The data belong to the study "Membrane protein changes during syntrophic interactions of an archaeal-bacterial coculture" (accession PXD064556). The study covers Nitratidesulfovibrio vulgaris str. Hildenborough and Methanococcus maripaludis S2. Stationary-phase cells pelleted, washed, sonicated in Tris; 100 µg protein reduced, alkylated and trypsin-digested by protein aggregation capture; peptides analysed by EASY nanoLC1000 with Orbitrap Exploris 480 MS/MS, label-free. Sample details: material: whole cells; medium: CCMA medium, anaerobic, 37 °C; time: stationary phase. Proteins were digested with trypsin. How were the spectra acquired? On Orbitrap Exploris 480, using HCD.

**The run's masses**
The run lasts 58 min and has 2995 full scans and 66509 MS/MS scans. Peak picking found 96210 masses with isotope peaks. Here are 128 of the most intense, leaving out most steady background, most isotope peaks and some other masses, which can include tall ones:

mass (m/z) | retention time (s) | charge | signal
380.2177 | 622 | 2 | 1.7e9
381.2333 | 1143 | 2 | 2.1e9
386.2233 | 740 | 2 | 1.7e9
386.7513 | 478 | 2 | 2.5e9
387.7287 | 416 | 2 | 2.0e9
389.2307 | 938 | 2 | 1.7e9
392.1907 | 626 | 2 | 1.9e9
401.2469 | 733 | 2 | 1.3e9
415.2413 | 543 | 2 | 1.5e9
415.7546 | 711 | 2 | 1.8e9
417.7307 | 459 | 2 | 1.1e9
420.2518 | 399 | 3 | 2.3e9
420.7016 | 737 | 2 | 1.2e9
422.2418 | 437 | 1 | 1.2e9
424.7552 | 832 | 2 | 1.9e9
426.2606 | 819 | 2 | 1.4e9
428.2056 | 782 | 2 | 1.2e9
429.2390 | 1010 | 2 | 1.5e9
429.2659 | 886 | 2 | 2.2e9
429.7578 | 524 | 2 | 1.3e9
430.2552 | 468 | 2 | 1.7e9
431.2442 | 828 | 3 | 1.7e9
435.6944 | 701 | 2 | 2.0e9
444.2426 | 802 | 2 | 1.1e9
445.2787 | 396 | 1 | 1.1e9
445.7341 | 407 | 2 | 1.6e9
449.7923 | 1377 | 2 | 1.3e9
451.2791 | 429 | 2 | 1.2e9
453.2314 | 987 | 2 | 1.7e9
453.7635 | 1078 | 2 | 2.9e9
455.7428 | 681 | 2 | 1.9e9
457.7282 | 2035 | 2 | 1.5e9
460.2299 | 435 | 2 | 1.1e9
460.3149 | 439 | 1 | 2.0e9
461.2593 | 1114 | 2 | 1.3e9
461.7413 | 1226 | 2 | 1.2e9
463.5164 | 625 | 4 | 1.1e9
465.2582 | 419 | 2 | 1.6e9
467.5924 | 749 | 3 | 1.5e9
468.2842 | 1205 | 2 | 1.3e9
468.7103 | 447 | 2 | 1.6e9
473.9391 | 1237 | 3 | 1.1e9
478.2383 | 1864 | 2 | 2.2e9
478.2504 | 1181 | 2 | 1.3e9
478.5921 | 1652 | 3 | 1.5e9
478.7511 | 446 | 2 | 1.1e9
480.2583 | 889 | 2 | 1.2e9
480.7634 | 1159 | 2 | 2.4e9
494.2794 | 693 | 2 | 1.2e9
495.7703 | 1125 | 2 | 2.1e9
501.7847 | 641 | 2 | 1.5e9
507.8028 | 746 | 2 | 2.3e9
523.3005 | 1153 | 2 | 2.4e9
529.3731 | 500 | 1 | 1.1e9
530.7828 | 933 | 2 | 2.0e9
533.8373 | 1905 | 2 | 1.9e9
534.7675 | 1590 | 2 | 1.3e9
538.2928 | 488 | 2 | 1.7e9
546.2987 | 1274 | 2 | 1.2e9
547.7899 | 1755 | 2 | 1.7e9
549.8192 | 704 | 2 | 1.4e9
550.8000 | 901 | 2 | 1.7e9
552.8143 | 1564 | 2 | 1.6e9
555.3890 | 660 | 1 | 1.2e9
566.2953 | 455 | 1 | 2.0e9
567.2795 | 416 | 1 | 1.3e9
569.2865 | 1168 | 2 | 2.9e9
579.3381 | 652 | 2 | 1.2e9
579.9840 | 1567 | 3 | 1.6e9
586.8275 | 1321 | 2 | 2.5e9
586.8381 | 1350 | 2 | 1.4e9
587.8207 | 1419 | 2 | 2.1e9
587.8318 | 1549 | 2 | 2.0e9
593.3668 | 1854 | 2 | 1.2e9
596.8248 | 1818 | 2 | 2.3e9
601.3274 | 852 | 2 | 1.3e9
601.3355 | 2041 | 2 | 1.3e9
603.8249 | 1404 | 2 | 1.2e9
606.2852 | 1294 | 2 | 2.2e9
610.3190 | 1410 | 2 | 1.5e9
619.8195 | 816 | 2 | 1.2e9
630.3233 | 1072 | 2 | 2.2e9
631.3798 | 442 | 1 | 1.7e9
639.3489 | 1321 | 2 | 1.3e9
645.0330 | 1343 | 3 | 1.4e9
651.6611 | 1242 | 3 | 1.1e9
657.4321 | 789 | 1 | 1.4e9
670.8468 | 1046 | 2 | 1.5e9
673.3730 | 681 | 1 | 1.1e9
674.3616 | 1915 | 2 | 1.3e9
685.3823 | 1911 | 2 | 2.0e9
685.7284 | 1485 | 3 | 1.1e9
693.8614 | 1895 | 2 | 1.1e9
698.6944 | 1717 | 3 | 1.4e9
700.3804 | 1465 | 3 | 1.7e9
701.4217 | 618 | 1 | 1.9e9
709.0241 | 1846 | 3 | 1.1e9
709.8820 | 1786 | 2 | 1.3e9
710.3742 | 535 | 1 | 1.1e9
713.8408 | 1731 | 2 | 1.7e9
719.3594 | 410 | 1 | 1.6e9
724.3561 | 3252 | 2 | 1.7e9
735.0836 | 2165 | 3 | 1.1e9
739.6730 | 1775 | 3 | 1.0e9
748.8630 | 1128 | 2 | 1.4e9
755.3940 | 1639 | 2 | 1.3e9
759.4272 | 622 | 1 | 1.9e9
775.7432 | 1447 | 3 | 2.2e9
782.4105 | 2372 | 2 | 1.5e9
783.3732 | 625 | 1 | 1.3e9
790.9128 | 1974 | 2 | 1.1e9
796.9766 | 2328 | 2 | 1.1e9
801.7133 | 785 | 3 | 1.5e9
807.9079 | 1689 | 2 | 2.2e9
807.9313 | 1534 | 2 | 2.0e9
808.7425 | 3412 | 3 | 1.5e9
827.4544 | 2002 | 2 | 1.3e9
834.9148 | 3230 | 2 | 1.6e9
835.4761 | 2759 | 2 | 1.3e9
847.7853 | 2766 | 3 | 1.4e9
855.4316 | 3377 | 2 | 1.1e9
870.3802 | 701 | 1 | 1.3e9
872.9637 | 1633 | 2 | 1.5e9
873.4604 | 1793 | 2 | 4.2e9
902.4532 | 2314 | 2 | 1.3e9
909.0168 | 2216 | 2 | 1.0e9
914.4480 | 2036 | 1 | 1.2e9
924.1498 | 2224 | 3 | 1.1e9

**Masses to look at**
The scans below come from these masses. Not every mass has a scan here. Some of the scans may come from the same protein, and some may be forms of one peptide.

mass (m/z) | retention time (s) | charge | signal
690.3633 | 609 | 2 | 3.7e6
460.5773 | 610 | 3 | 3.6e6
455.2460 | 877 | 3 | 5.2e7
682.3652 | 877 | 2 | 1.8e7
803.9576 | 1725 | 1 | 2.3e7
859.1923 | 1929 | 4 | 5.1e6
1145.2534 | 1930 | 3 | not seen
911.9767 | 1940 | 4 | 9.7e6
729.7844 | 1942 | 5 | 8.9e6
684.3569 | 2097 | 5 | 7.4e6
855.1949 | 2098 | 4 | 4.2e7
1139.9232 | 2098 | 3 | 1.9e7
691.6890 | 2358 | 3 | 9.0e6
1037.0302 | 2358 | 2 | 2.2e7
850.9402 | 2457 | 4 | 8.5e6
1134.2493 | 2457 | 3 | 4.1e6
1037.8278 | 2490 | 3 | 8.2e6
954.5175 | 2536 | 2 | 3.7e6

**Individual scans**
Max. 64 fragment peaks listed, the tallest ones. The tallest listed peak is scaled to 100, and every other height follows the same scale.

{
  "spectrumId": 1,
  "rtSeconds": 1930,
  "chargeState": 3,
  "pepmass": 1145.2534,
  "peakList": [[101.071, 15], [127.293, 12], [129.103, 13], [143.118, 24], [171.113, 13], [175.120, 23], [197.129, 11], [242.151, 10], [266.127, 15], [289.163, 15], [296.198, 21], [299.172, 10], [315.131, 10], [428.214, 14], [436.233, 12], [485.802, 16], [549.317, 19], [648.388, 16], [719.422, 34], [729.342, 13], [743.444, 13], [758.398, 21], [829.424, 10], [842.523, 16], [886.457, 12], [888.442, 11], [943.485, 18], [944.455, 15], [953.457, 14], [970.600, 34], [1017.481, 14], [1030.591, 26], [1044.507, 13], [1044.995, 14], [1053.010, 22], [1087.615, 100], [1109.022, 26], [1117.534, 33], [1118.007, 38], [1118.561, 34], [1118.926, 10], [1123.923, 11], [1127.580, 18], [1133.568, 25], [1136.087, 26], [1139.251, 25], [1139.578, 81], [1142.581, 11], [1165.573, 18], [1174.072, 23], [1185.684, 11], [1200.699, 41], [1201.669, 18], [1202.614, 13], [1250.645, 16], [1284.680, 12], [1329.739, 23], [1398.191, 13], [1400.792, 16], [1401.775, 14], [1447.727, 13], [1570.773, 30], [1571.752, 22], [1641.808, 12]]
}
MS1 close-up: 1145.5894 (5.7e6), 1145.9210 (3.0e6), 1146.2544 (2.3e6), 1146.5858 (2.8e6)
Peak annotations: 175.120 -> y1+; 743.444 -> y6+; 842.523 -> y7+; 1030.591 -> y9+; 1087.615 -> y10+; 1200.699 -> y11+; 1329.739 -> y12+; 1400.792 -> y13+; 315.131 -> b3+; 428.214 -> b4+; 888.442 -> b16++; 1017.481 -> b18++; 1053.010 -> b19++; 1117.534 -> b20++; 1174.072 -> b21++; 1142.581 -> y21-H2O++; 944.455 -> b17-NH3++; 1044.507 -> b19-NH3++; 1109.022 -> b20-NH3++; 1165.573 -> b21-NH3++; 101.071 -> a1+; 1123.923 -> prec-CH4SO+++; 1139.251 -> prec-H2O+++; 1139.578 -> prec-NH3+++; 143.118 -> IG-CO internal; 171.113 -> IG internal
Proposed peptide: QADLIVM[Oxidation]AHHTKEGEVEEAEIGSTVEQVVLR
Match confidence: strong, 90%

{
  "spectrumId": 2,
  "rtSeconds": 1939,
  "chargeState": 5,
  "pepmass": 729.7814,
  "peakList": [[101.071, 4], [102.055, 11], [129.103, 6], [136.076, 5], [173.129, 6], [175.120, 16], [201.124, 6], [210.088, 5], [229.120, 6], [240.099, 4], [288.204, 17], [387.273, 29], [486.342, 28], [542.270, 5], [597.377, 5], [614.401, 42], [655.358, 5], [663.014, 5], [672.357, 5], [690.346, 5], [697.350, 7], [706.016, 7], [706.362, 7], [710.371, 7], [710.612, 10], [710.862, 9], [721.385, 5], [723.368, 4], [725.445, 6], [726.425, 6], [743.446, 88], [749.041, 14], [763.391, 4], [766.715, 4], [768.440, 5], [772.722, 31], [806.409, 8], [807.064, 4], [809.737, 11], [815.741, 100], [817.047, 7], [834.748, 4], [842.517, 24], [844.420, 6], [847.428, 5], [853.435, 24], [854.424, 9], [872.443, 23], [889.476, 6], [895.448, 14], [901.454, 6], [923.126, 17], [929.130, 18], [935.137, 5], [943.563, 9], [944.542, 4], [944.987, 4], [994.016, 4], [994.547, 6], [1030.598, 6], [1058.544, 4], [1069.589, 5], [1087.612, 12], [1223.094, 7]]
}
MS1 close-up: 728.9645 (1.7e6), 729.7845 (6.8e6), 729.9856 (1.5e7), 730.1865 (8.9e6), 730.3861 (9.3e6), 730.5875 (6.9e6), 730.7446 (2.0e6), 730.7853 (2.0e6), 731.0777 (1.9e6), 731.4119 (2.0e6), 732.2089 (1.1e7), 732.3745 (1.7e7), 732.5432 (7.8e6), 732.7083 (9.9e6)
Against scan 1, this peptide measures about 211.13 Da heavier. Shared peaks include scan 1's y1+, y6+, y7+, y9+ and y10+. Shifted by that mass, divided by the ion's charge: that scan's b16++ to 994.016 (b18++ here), b20++ to 1223.094 (b22++ here).
Peak annotations: 175.120 -> y1+; 288.204 -> y2+; 387.273 -> y3+; 486.342 -> y4+; 614.401 -> y5+; 743.446 -> y6+; 842.517 -> y7+; 943.563 -> y8+; 1030.598 -> y9+; 1087.612 -> y10+; 542.270 -> b5+; 655.358 -> b6+; 768.440 -> b7+; 1069.589 -> b10+; 672.357 -> b12++; 994.016 -> b18++; 663.014 -> b18+++; 1058.544 -> b19++; 749.041 -> b20+++; 772.722 -> b21+++; 1223.094 -> b22++; 815.741 -> b22+++; 853.435 -> b23+++; 872.443 -> b24+++; 901.454 -> b25+++; 935.137 -> b26+++; 597.377 -> y5-NH3+; 725.445 -> y6-H2O+; 726.425 -> y6-NH3+; 173.129 -> TV-CO internal; 201.124 -> TV internal; 229.120 -> DL internal; 101.071 -> Q immonium; 102.055 -> E immonium
Proposed peptide: ARQADLIVMAHHTKEGEVEEAEIGSTVEQVVLR
Match confidence: very strong, 99%

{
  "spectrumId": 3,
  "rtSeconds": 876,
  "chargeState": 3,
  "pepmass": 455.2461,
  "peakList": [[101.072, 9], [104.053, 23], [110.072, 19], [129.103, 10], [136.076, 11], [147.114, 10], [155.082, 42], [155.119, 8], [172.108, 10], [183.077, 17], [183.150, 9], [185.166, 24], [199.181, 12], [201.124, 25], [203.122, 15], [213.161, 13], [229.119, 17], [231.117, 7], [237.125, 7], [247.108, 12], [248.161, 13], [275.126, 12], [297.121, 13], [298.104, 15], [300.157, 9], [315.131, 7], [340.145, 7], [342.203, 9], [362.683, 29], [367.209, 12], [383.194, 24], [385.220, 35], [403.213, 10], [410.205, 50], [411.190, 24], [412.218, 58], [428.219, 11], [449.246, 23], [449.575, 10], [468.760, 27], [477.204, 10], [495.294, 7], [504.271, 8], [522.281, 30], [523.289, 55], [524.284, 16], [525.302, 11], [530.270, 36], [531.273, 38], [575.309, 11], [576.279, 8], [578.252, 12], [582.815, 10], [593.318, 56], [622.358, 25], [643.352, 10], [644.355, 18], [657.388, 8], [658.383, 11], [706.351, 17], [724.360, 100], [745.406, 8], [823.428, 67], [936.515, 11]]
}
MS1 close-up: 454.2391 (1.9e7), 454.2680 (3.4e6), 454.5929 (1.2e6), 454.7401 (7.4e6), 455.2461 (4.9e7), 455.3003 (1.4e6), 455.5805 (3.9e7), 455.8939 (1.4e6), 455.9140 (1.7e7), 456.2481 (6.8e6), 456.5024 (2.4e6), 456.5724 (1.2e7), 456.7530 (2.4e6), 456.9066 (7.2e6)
Peak annotations: 147.114 -> y1+; 248.161 -> y2+; 385.220 -> y3+; 522.281 -> y4+; 593.318 -> y5+; 724.360 -> y6+; 362.683 -> y6++; 823.428 -> y7+; 412.218 -> y7++; 936.515 -> y8+; 468.760 -> y8++; 525.302 -> y9++; 582.815 -> y10++; 315.131 -> b3+; 428.219 -> b4+; 129.103 -> y1-H2O+; 367.209 -> y3-H2O+; 504.271 -> y4-H2O+; 575.309 -> y5-H2O+; 706.351 -> y6-H2O+; 403.213 -> y7-H2O++; 183.077 -> b2-NH3+; 297.121 -> b3-H2O+; 298.104 -> b3-NH3+; 410.205 -> b4-H2O+; 411.190 -> b4-NH3+; 523.289 -> b5-H2O+; 622.358 -> b6-H2O+; 101.072 -> a1+; 172.108 -> a2+; 449.246 -> prec-H2O+++; 185.166 -> IV-CO internal; 201.124 -> DL-CO internal; 203.122 -> VM-CO internal; 213.161 -> IV internal; 229.119 -> DL internal; 231.117 -> VM internal; 275.126 -> HH internal; 300.157 -> ADL internal; 340.145 -> MAH internal; 342.203 -> DLI internal; 477.204 -> MAHH internal; 104.053 -> M immonium; 110.072 -> H immonium
Proposed peptide: QADLIVMAHHTK
Match confidence: very strong, 99%

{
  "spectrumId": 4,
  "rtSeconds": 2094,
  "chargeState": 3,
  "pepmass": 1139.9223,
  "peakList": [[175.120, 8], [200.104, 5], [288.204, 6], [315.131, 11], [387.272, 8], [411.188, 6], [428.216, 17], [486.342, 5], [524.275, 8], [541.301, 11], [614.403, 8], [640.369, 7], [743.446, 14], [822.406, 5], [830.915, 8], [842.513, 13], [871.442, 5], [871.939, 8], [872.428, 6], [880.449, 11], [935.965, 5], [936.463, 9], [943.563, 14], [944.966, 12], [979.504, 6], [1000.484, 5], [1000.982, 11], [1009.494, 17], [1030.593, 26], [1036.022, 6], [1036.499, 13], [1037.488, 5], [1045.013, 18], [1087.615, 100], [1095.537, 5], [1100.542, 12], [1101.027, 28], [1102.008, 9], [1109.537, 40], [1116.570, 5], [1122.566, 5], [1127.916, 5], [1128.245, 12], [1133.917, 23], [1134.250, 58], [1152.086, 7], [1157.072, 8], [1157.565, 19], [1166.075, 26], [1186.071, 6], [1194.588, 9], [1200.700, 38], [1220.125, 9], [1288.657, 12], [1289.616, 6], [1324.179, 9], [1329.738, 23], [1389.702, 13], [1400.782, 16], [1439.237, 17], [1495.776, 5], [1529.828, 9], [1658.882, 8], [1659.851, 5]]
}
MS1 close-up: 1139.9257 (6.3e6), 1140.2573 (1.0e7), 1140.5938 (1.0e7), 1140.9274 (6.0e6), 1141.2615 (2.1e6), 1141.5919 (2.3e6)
Relative to scan 1, this peptide measures about 15.99 Da lighter. The peaks in common include scan 1's y1+, y6+, y7+, y9+, y10+, y11+, y12+ and y13+. Shifted by that mass, divided by the ion's charge: scan 1's b16++ to 880.449, b18++ to 1009.494, b19++ to 1045.013, b20++ to 1109.537, b21++ to 1166.075.
Peak annotations: 175.120 -> y1+; 288.204 -> y2+; 387.272 -> y3+; 486.342 -> y4+; 614.403 -> y5+; 743.446 -> y6+; 842.513 -> y7+; 943.563 -> y8+; 1030.593 -> y9+; 1087.615 -> y10+; 1200.700 -> y11+; 1329.738 -> y12+; 1400.782 -> y13+; 1529.828 -> y14+; 1658.882 -> y15+; 1220.125 -> y22++; 1288.657 -> y23++; 1324.179 -> y24++; 1389.702 -> y25++; 1439.237 -> y26++; 1495.776 -> y27++; 200.104 -> b2+; 315.131 -> b3+; 428.216 -> b4+; 541.301 -> b5+; 640.369 -> b6+; 979.504 -> b9+; 1116.570 -> b10+; 830.915 -> b15++; 880.449 -> b16++; 944.966 -> b17++; 1009.494 -> b18++; 1045.013 -> b19++; 1109.537 -> b20++; 1166.075 -> b21++; 1194.588 -> b22++; 411.188 -> b4-NH3+; 524.275 -> b5-NH3+; 822.406 -> b15-NH3++; 871.442 -> b16-H2O++; 871.939 -> b16-NH3++; 935.965 -> b17-H2O++; 936.463 -> b17-NH3++; 1000.484 -> b18-H2O++; 1000.982 -> b18-NH3++; 1036.499 -> b19-NH3++; 1101.027 -> b20-NH3++; 1157.072 -> b21-H2O++; 1157.565 -> b21-NH3++; 1186.071 -> b22-NH3++; 1133.917 -> prec-H2O+++; 1134.250 -> prec-NH3+++
Proposed peptide: QADLIVMAHHTKEGEVEEAEIGSTVEQVVLR
Match confidence: very strong, 98%

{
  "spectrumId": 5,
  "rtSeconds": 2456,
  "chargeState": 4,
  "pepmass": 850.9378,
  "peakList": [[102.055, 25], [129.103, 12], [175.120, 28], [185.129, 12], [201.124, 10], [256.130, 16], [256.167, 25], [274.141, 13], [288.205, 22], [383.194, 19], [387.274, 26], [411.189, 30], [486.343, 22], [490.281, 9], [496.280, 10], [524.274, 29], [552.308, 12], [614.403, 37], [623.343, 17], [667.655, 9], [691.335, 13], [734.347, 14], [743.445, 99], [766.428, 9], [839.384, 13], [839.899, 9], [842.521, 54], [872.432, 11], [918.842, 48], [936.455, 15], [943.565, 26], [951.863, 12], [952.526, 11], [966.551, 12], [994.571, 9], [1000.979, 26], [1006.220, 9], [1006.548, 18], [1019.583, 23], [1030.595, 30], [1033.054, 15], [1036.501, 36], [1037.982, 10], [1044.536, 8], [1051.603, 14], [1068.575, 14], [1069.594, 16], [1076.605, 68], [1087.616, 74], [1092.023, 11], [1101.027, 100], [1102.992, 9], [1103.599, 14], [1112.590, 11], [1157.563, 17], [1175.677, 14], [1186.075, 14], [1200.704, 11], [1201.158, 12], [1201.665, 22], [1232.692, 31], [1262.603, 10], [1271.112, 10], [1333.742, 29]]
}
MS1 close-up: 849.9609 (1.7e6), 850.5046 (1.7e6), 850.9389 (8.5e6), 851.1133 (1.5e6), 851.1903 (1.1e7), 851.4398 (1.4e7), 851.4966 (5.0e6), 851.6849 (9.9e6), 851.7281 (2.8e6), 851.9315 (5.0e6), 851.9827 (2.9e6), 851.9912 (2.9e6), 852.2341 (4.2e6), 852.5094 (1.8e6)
Compared with scan 4, the neutral mass is about 17.02 Da lighter. Shared peaks include scan 4's y4+, y5+, y6+, y7+, y8+, y9+, y10+ and y11+. Shifted by that mass, divided by the ion's charge: that scan's b4+ to 411.189, b5+ to 524.274, b6+ to 623.343, b17++ to 936.455, b18++ to 1000.979.
Peak annotations: 175.120 -> y1+; 288.205 -> y2+; 387.274 -> y3+; 486.343 -> y4+; 614.403 -> y5+; 743.445 -> y6+; 842.521 -> y7+; 943.565 -> y8+; 1030.595 -> y9+; 1087.616 -> y10+; 1200.704 -> y11+; 411.189 -> b4+; 524.274 -> b5+; 623.343 -> b6+; 936.455 -> b17++; 1000.979 -> b18++; 667.655 -> b18+++; 1036.501 -> b19++; 691.335 -> b19+++; 1101.027 -> b20++; 734.347 -> b20+++; 1157.563 -> b21++; 1186.075 -> b22++; 1092.023 -> b20-H2O++; 1271.112 -> b24-H2O++; 383.194 -> a4+; 496.280 -> a5+; 201.124 -> TV internal; 102.055 -> E immonium
Proposed peptide: [Gln->pyro-Glu]-QADLIVMAHHTKEGEVEEAEIGSTVEQVVLR
Match confidence: very strong, 99%
Probably co-isolated: ALALTGVGPYAISEIVK, 2+, precursor 851.50. Ions: 185.129 -> b2+; 256.167 -> b3+; 1019.583 -> y9+; 1076.605 -> y10+; 1175.677 -> y11+; 1232.692 -> y12+; 1333.742 -> y13+

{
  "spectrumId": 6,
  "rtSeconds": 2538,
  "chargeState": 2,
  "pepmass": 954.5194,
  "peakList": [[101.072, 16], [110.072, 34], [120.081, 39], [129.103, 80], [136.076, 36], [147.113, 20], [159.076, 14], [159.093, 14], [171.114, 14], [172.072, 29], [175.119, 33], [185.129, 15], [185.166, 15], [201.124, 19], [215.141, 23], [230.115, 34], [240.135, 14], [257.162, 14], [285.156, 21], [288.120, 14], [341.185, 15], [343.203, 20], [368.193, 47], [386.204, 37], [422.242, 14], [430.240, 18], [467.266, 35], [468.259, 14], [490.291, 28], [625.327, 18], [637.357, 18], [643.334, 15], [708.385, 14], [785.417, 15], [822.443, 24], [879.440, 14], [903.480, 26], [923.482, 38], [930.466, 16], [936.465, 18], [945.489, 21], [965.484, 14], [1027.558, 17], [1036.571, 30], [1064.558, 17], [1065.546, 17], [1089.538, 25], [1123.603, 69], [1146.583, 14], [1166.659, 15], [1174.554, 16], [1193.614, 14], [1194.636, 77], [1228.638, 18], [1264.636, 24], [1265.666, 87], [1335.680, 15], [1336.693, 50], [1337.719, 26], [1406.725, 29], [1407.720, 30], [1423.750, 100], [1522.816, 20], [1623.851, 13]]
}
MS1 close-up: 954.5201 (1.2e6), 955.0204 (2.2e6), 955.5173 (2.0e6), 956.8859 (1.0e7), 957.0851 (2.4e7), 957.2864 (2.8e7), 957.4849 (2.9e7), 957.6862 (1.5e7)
Peak annotations: 147.113 -> y1+; 490.291 -> y4+; 637.357 -> y5+; 708.385 -> y6+; 822.443 -> y7+; 923.482 -> y8+; 1036.571 -> y9+; 1123.603 -> y10+; 1194.636 -> y11+; 1265.666 -> y12+; 1423.750 -> y14+; 1522.816 -> y15+; 1623.851 -> y16+; 172.072 -> b2+; 285.156 -> b3+; 386.204 -> b4+; 643.334 -> b7+; 785.417 -> b9+; 129.103 -> y1-H2O+; 1406.725 -> y14-NH3+; 368.193 -> b4-H2O+; 467.266 -> b5-H2O+; 625.327 -> b7-H2O+; 257.162 -> a3+; 159.076 -> SA internal; 201.124 -> TV internal; 215.141 -> IT internal; 230.115 -> SAA internal; 120.081 -> F immonium; 1407.720 -> y14-NH3+ 13C
Proposed peptide: GNITVSAAASLTNAFTELK
Match confidence: very strong, 99%

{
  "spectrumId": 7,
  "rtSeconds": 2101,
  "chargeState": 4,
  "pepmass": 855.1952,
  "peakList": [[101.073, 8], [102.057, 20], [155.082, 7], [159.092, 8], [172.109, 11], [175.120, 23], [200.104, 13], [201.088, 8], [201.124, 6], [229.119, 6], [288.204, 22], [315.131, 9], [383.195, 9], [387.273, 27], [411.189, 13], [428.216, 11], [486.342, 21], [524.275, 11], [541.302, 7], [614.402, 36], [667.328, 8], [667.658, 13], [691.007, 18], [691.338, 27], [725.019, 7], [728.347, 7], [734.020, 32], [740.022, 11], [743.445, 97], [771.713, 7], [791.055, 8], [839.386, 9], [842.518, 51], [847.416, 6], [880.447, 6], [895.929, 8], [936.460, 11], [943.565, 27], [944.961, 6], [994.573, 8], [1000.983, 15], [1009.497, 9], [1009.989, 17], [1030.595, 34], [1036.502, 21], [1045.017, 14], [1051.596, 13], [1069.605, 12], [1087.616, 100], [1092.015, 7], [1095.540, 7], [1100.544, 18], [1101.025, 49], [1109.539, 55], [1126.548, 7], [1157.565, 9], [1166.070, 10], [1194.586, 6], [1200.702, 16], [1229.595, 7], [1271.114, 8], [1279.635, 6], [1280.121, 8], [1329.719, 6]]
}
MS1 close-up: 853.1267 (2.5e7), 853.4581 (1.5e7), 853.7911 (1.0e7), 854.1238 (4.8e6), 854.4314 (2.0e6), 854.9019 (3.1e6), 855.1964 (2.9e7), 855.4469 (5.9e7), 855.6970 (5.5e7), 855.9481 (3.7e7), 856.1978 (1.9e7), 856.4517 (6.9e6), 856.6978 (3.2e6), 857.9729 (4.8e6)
The same neutral mass as scan 4, at another charge and at about the same time. Shared peaks include scan 4's y4+, y5+, y6+, y7+, y8+, y9+, y10+ and y11+.
Peak annotations: 175.120 -> y1+; 288.204 -> y2+; 387.273 -> y3+; 486.342 -> y4+; 614.402 -> y5+; 743.445 -> y6+; 842.518 -> y7+; 943.565 -> y8+; 1030.595 -> y9+; 1087.616 -> y10+; 1200.702 -> y11+; 200.104 -> b2+; 315.131 -> b3+; 428.216 -> b4+; 541.302 -> b5+; 880.447 -> b16++; 944.961 -> b17++; 1009.497 -> b18++; 1045.017 -> b19++; 1109.539 -> b20++; 740.022 -> b20+++; 1166.070 -> b21++; 1194.586 -> b22++; 1069.605 -> y10-H2O+; 411.189 -> b4-NH3+; 524.275 -> b5-NH3+; 936.460 -> b17-NH3++; 1000.983 -> b18-NH3++; 1036.502 -> b19-NH3++; 1101.025 -> b20-NH3++; 1157.565 -> b21-NH3++; 1229.595 -> b23-NH3++; 1280.121 -> b24-NH3++; 101.073 -> a1+; 172.109 -> a2+; 201.088 -> EA internal; 201.124 -> TV internal; 229.119 -> DL internal; 102.057 -> E immonium
Proposed peptide: QADLIVMAHHTKEGEVEEAEIGSTVEQVVLR
Match confidence: very strong, 99%

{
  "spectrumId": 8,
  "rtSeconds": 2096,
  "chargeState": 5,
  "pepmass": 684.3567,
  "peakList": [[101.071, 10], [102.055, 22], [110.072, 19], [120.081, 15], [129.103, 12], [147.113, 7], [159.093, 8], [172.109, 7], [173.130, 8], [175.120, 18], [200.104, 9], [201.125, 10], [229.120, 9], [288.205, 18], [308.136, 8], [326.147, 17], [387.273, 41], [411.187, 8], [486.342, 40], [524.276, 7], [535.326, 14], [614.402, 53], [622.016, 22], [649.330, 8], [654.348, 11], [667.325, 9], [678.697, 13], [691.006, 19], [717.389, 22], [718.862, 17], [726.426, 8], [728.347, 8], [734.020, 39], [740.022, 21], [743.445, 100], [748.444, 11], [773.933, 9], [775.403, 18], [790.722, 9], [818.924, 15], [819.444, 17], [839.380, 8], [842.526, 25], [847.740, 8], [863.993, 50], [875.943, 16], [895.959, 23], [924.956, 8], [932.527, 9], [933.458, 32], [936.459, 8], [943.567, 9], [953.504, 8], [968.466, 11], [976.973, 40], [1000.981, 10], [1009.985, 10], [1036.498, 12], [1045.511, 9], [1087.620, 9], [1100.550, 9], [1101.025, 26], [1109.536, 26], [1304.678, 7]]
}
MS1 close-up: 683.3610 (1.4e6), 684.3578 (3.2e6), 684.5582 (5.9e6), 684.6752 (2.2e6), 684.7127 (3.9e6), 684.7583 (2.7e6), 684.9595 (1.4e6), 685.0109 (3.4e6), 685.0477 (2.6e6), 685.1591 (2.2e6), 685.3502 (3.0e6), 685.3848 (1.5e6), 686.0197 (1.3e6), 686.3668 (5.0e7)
The same neutral mass as scan 4, in a different charge state and at about the same time. Recurring here: scan 4's y1+, y2+, y3+, y4+, y5+, y6+, y8+ and y10+.
Peak annotations: 175.120 -> y1+; 288.205 -> y2+; 387.273 -> y3+; 486.342 -> y4+; 614.402 -> y5+; 743.445 -> y6+; 943.567 -> y8+; 1087.620 -> y10+; 200.104 -> b2+; 1109.536 -> b20++; 740.022 -> b20+++; 726.426 -> y6-NH3+; 411.187 -> b4-NH3+; 524.276 -> b5-NH3+; 936.459 -> b17-NH3++; 1000.981 -> b18-NH3++; 1036.498 -> b19-NH3++; 1101.025 -> b20-NH3++; 101.071 -> a1+; 172.109 -> a2+; 173.130 -> TV-CO internal; 201.125 -> TV internal; 229.120 -> DL internal; 102.055 -> E immonium; 110.072 -> H immonium
Proposed peptide: QADLIVMAHHTKEGEVEEAEIGSTVEQVVLR
Match confidence: strong, 90%
Probably co-isolated: STHPVLIWDALFHPYKK, 3+, precursor 684.71. Ions: 147.113 -> y1+; 326.147 -> b3+; 535.326 -> y4+; 748.444 -> b7+; 1304.678 -> y10+

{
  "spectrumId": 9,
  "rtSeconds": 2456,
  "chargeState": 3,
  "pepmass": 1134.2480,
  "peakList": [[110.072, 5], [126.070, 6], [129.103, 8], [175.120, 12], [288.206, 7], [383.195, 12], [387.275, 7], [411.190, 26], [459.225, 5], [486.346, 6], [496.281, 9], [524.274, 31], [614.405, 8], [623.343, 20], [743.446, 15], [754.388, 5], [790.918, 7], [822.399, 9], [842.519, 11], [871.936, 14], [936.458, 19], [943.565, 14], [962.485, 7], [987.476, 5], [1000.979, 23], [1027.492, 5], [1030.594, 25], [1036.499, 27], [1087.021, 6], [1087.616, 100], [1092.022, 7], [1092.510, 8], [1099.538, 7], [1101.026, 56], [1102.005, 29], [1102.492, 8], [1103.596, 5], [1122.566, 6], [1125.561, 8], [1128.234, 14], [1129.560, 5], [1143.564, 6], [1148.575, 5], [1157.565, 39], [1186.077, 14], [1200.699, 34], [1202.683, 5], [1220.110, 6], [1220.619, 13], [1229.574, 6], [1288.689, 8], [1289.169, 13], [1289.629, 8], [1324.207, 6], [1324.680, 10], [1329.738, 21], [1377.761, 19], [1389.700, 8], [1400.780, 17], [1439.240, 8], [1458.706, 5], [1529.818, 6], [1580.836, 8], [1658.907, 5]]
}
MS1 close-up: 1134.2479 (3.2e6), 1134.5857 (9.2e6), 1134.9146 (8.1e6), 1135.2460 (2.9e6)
Same neutral mass as scan 5, in a different charge state and at about the same time. Shared peaks include that scan's y4+, y5+, y6+, y7+, y8+, y9+, y10+ and y11+.
Peak annotations: 175.120 -> y1+; 288.206 -> y2+; 387.275 -> y3+; 486.346 -> y4+; 614.405 -> y5+; 743.446 -> y6+; 842.519 -> y7+; 943.565 -> y8+; 1030.594 -> y9+; 1087.616 -> y10+; 1200.699 -> y11+; 1329.738 -> y12+; 1400.780 -> y13+; 1529.818 -> y14+; 1389.700 -> y25++; 1439.240 -> y26++; 411.190 -> b4+; 524.274 -> b5+; 623.343 -> b6+; 754.388 -> b7+; 962.485 -> b9+; 1099.538 -> b10+; 822.399 -> b15++; 871.936 -> b16++; 936.458 -> b17++; 1000.979 -> b18++; 1036.499 -> b19++; 1101.026 -> b20++; 1157.565 -> b21++; 1186.077 -> b22++; 1229.574 -> b23++; 1027.492 -> b19-H2O++; 1092.022 -> b20-H2O++; 1092.510 -> b20-NH3++; 1148.575 -> b21-H2O++; 383.195 -> a4+; 496.281 -> a5+; 1128.234 -> prec-H2O+++; 110.072 -> H immonium
Proposed peptide: [Gln->pyro-Glu]-QADLIVMAHHTKEGEVEEAEIGSTVEQVVLR
Match confidence: very strong, 99%

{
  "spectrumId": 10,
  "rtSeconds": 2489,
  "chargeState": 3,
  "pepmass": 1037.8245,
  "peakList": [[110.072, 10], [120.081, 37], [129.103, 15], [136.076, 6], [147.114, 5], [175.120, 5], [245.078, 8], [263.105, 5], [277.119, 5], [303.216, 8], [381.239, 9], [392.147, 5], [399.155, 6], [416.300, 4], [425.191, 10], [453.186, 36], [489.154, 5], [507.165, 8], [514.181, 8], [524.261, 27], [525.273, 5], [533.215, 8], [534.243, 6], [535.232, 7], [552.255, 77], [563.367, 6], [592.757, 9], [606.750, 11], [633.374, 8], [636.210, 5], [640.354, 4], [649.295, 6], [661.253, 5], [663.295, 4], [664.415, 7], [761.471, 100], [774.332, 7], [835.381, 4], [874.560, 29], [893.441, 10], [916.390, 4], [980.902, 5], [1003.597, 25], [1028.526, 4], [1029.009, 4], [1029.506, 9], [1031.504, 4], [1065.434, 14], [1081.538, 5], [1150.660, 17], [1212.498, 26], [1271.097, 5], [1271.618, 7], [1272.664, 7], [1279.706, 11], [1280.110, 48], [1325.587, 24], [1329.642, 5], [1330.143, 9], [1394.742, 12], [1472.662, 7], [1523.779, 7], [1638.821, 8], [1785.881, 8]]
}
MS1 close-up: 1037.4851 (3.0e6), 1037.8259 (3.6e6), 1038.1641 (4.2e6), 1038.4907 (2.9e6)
Peak annotations: none made
Proposed peptide: no confident match

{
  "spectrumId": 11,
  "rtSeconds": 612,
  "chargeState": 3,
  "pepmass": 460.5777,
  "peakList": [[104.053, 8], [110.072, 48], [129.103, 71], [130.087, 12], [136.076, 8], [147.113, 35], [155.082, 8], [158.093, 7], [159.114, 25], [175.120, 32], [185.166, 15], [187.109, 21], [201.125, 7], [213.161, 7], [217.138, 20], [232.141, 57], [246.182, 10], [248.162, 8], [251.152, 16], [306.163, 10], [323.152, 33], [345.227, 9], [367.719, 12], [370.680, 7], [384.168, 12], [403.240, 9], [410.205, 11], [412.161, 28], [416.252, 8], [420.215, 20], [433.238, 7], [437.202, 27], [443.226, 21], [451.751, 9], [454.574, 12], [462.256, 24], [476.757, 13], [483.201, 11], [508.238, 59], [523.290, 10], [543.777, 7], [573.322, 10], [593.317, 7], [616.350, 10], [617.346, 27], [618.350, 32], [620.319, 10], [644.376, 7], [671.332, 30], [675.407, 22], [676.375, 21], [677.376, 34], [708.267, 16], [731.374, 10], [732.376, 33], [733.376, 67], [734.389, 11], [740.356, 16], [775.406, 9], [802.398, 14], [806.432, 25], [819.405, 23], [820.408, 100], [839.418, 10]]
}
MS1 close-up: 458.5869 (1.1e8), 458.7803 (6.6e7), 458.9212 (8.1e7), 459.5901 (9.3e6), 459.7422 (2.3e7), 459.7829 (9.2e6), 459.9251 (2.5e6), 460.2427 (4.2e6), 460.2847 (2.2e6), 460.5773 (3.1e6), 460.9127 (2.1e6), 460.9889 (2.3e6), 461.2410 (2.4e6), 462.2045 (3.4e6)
Compared with scan 3, this peptide measures about 15.99 Da heavier. The peaks in common include that scan's y1+, y2+ and y5+. Moved by the same mass, divided by the ion's charge: that scan's y6+ to 740.356, y6++ to 370.680, y7+ to 839.418, y7++ to 420.215, y8++ to 476.757.
Peak annotations: 147.113 -> y1+; 248.162 -> y2+; 593.317 -> y5+; 740.356 -> y6+; 370.680 -> y6++; 839.418 -> y7+; 420.215 -> y7++; 476.757 -> y8++; 129.103 -> y1-H2O+; 130.087 -> y1-NH3+; 410.205 -> b4-H2O+; 523.290 -> b5-H2O+; 454.574 -> prec-H2O+++; 104.053 -> M immonium; 110.072 -> H immonium
Proposed peptide: QADLIVM[Oxidation]AHHTK
Match confidence: very strong, 99%

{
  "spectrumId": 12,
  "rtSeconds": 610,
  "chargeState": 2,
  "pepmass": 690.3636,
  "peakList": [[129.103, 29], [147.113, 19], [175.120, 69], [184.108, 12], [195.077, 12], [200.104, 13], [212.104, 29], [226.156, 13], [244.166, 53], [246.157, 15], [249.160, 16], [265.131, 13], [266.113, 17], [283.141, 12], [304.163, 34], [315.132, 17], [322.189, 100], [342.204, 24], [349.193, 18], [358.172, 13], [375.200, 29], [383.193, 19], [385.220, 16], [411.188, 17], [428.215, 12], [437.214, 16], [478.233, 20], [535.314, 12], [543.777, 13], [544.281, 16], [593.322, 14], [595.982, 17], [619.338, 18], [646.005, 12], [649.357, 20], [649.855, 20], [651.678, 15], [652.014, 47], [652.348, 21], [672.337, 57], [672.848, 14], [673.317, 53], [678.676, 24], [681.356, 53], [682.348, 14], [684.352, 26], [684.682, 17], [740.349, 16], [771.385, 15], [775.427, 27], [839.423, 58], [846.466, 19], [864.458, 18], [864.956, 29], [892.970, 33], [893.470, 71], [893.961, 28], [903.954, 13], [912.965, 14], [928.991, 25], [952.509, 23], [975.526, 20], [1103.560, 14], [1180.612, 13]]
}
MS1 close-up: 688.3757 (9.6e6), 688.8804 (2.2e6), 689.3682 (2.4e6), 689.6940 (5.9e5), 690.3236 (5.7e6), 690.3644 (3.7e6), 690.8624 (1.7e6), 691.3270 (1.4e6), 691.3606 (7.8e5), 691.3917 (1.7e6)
Same neutral mass as scan 11, in a different charge state and at about the same time. Shared peaks include that scan's y1+, y5+, y6+ and y7+.
Peak annotations: 147.113 -> y1+; 385.220 -> y3+; 593.322 -> y5+; 740.349 -> y6+; 839.423 -> y7+; 952.509 -> y8+; 1180.612 -> y10+; 200.104 -> b2+; 315.132 -> b3+; 428.215 -> b4+; 129.103 -> y1-H2O+; 775.427 -> y7-CH4SO+; 411.188 -> b4-NH3+; 681.356 -> prec-H2O++
Proposed peptide: QADLIVM[Oxidation]AHHTK
Match confidence: very strong, 99%

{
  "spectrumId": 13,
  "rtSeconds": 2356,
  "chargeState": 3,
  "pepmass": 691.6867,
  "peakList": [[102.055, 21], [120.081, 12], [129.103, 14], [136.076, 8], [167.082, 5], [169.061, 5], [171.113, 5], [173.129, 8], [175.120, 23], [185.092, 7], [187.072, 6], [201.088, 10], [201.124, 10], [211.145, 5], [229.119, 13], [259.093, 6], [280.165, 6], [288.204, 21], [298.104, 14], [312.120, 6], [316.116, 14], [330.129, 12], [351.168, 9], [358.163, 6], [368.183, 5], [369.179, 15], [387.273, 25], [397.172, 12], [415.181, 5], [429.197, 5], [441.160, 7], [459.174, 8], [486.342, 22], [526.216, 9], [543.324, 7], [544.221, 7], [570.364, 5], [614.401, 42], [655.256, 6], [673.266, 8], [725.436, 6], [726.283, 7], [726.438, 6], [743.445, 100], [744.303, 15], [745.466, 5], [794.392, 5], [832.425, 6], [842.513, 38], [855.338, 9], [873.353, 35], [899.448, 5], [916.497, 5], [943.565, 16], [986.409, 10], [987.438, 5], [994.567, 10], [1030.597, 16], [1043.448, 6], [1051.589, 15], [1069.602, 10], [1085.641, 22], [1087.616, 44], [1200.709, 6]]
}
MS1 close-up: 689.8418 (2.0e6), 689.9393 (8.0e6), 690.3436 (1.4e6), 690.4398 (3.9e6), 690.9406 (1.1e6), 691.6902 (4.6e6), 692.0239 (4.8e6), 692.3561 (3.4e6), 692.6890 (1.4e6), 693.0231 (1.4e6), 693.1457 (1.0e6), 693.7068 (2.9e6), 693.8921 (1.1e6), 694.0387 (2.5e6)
Compared with scan 4, the neutral mass is about 1344.71 Da lighter. Shared peaks include scan 4's y4+, y5+, y6+, y7+, y8+, y9+, y10+ and y11+.
Peak annotations: 175.120 -> y1+; 288.204 -> y2+; 387.273 -> y3+; 486.342 -> y4+; 614.401 -> y5+; 743.445 -> y6+; 842.513 -> y7+; 943.565 -> y8+; 1030.597 -> y9+; 1087.616 -> y10+; 1200.709 -> y11+; 187.072 -> b2+; 316.116 -> b3+; 415.181 -> b4+; 544.221 -> b5+; 673.266 -> b6+; 744.303 -> b7+; 873.353 -> b8+; 1043.448 -> b10+; 725.436 -> y6-H2O+; 1069.602 -> y10-H2O+; 169.061 -> b2-H2O+; 298.104 -> b3-H2O+; 397.172 -> b4-H2O+; 526.216 -> b5-H2O+; 655.256 -> b6-H2O+; 855.338 -> b8-H2O+; 102.055 -> a1+; 171.113 -> IG internal; 173.129 -> TV-CO internal; 201.088 -> EA internal; 201.124 -> TV internal; 229.119 -> EV internal; 259.093 -> EE internal; 312.120 -> EEA-H2O internal; 330.129 -> EEA internal; 358.163 -> EVE internal; 429.197 -> VEEA internal; 459.174 -> EEAE internal
Proposed peptide: EGEVEEAEIGSTVEQVVLR
Match confidence: very strong, 99%

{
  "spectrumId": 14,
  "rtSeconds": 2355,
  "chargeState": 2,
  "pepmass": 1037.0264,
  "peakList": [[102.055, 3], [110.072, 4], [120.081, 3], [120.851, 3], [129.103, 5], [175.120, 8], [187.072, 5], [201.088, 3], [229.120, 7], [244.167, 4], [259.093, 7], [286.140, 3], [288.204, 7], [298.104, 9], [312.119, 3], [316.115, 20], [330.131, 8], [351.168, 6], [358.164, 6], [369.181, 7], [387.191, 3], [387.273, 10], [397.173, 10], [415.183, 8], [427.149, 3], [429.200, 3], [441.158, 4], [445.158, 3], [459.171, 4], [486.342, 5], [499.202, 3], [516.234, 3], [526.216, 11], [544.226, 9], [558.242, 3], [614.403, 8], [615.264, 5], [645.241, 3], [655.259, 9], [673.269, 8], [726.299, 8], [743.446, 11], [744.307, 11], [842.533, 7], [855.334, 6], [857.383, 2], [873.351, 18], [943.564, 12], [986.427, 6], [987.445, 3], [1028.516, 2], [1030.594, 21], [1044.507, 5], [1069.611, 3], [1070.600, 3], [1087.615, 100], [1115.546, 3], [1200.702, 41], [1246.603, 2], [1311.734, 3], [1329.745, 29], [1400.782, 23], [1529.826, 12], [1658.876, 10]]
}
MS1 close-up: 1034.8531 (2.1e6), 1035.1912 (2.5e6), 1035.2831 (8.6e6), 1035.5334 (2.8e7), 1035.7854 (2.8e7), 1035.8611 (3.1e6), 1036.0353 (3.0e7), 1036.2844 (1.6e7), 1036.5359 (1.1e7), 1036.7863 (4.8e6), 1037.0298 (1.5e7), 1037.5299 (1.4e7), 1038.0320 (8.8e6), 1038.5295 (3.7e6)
Same neutral mass as scan 13, at another charge and at about the same time. Shared peaks include that scan's y3+, y4+, y5+, y6+, y8+, y9+, y10+ and y11+.
Peak annotations: 175.120 -> y1+; 288.204 -> y2+; 387.273 -> y3+; 486.342 -> y4+; 614.403 -> y5+; 743.446 -> y6+; 943.564 -> y8+; 1030.594 -> y9+; 1087.615 -> y10+; 1200.702 -> y11+; 1329.745 -> y12+; 1400.782 -> y13+; 1529.826 -> y14+; 1658.876 -> y15+; 187.072 -> b2+; 316.115 -> b3+; 415.183 -> b4+; 544.226 -> b5+; 673.269 -> b6+; 744.307 -> b7+; 873.351 -> b8+; 986.427 -> b9+; 1069.611 -> y10-H2O+; 1311.734 -> y12-H2O+; 298.104 -> b3-H2O+; 397.173 -> b4-H2O+; 526.216 -> b5-H2O+; 655.259 -> b6-H2O+; 726.299 -> b7-H2O+; 855.334 -> b8-H2O+; 102.055 -> a1+; 387.191 -> a4+; 516.234 -> a5+; 1028.516 -> prec-NH3++; 201.088 -> EA internal; 229.120 -> EV internal; 259.093 -> EE internal; 286.140 -> GEV internal; 312.119 -> EEA-H2O internal; 330.131 -> EEA internal; 358.164 -> EVE internal; 429.200 -> VEEA internal; 459.171 -> EEAE internal
Proposed peptide: EGEVEEAEIGSTVEQVVLR
Match confidence: very strong, 99%

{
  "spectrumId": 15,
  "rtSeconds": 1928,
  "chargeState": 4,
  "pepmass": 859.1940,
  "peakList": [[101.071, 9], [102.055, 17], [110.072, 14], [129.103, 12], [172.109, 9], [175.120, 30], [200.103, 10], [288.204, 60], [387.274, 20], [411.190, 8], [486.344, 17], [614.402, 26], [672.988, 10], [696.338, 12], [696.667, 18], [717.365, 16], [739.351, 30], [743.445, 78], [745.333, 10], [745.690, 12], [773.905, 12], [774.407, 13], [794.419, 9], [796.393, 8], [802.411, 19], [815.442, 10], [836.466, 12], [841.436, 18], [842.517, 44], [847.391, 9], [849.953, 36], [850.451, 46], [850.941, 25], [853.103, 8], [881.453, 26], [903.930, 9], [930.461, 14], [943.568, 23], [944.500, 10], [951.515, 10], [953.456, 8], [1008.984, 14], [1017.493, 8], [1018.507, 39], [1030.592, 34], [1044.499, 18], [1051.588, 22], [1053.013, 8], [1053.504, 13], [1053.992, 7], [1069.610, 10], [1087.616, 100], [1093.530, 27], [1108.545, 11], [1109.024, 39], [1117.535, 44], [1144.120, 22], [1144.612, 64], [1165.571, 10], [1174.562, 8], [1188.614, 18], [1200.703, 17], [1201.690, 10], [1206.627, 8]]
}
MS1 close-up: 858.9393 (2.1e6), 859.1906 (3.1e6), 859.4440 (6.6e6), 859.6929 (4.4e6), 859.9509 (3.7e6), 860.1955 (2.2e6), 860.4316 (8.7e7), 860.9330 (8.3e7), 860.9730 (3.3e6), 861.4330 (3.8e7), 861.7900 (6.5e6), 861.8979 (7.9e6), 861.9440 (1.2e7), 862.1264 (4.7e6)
The same neutral mass as scan 1, at another charge and at about the same time. Shared peaks include that scan's b19++, b20++, y1+, y6+, y7+, y9+, y10+ and y11+.
Peak annotations: 175.120 -> y1+; 288.204 -> y2+; 387.274 -> y3+; 486.344 -> y4+; 614.402 -> y5+; 743.445 -> y6+; 842.517 -> y7+; 943.568 -> y8+; 1030.592 -> y9+; 1087.616 -> y10+; 1200.703 -> y11+; 200.103 -> b2+; 1017.493 -> b18++; 1053.013 -> b19++; 1117.535 -> b20++; 1069.610 -> y10-H2O+; 411.190 -> b4-NH3+; 1008.984 -> b18-NH3++; 1044.499 -> b19-NH3++; 1109.024 -> b20-NH3++; 1165.571 -> b21-NH3++; 101.071 -> a1+; 172.109 -> a2+; 102.055 -> E immonium; 110.072 -> H immonium
Proposed peptide: QADLIVM[Oxidation]AHHTKEGEVEEAEIGSTVEQVVLR
Match confidence: strong, 90%

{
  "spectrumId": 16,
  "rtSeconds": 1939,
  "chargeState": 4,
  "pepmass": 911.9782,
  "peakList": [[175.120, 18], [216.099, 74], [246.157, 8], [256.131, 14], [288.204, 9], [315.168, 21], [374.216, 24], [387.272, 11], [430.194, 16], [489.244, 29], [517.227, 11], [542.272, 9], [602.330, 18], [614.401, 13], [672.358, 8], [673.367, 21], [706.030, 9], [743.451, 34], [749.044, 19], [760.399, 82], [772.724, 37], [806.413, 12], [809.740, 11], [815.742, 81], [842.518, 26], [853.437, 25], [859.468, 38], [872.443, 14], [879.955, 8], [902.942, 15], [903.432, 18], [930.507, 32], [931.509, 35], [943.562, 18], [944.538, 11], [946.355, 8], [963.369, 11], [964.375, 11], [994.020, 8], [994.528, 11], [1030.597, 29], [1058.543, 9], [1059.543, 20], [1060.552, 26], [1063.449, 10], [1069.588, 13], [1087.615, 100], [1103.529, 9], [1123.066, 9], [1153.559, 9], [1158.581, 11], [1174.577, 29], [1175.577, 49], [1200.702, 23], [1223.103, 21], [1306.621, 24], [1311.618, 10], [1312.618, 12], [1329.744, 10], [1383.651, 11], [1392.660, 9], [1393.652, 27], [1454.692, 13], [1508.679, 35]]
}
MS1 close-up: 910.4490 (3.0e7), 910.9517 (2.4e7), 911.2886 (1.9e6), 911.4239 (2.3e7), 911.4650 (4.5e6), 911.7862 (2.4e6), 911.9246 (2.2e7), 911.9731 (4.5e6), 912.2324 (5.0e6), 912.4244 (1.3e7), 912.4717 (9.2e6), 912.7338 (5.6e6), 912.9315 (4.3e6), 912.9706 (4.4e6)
The same neutral mass as scan 2, in a different charge state and at about the same time. The peaks in common include that scan's y2+, y3+, y5+, y6+, y7+, y8+, y9+ and y10+.
Peak annotations: 175.120 -> y1+; 288.204 -> y2+; 387.272 -> y3+; 614.401 -> y5+; 743.451 -> y6+; 842.518 -> y7+; 943.562 -> y8+; 1030.597 -> y9+; 1087.615 -> y10+; 1200.702 -> y11+; 1329.744 -> y12+; 542.272 -> b5+; 1069.588 -> b10+; 672.358 -> b12++; 879.955 -> b16++; 994.020 -> b18++; 1058.543 -> b19++; 706.030 -> b19+++; 1123.066 -> b20++; 749.044 -> b20+++; 1158.581 -> b21++; 772.724 -> b21+++; 1223.103 -> b22++; 815.742 -> b22+++; 853.437 -> b23+++; 872.443 -> b24+++; 315.168 -> KEG internal; 994.528 -> b18++ 13C
Proposed peptide: ARQADLIVMAHHTKEGEVEEAEIGSTVEQVVLR
Match confidence: very strong, 99%

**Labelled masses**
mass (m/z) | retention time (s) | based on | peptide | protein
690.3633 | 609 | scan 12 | QADLIVM[Oxidation]AHHTK | Universal stress protein family (Q72FF3)
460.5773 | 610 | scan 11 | QADLIVM[Oxidation]AHHTK | Universal stress protein family (Q72FF3)
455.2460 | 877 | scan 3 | QADLIVMAHHTK | Universal stress protein family (Q72FF3)
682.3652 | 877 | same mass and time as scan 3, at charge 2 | QADLIVMAHHTK | Universal stress protein family (Q72FF3)
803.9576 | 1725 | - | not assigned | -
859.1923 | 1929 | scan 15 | QADLIVM[Oxidation]AHHTKEGEVEEAEIGSTVEQVVLR | Universal stress protein family (Q72FF3)
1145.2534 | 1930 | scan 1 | QADLIVM[Oxidation]AHHTKEGEVEEAEIGSTVEQVVLR | Universal stress protein family (Q72FF3)
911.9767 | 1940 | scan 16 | ARQADLIVMAHHTKEGEVEEAEIGSTVEQVVLR | Universal stress protein family (Q72FF3)
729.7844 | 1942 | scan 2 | ARQADLIVMAHHTKEGEVEEAEIGSTVEQVVLR | Universal stress protein family (Q72FF3)
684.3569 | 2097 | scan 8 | QADLIVMAHHTKEGEVEEAEIGSTVEQVVLR | Universal stress protein family (Q72FF3)
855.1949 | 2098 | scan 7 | QADLIVMAHHTKEGEVEEAEIGSTVEQVVLR | Universal stress protein family (Q72FF3)
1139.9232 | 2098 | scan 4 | QADLIVMAHHTKEGEVEEAEIGSTVEQVVLR | Universal stress protein family (Q72FF3)
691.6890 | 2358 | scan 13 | EGEVEEAEIGSTVEQVVLR | Universal stress protein family (Q72FF3)
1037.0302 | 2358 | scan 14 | EGEVEEAEIGSTVEQVVLR | Universal stress protein family (Q72FF3)
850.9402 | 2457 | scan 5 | [Gln->pyro-Glu]-QADLIVMAHHTKEGEVEEAEIGSTVEQVVLR | Universal stress protein family (Q72FF3)
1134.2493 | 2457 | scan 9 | [Gln->pyro-Glu]-QADLIVMAHHTKEGEVEEAEIGSTVEQVVLR | Universal stress protein family (Q72FF3)
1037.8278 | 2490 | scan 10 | not assigned | -
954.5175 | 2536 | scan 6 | GNITVSAAASLTNAFTELK | modA

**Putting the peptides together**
- Scans 1, 2, 3, 4, 5, 7, 8, 9, 11, 12, 13, 14, 15 and 16: 4 peptides of Universal stress protein family (DVU_0261, Q72FF3, Nitratidesulfovibrio vulgaris). These scans cover residues 260-292 of its 308 residues.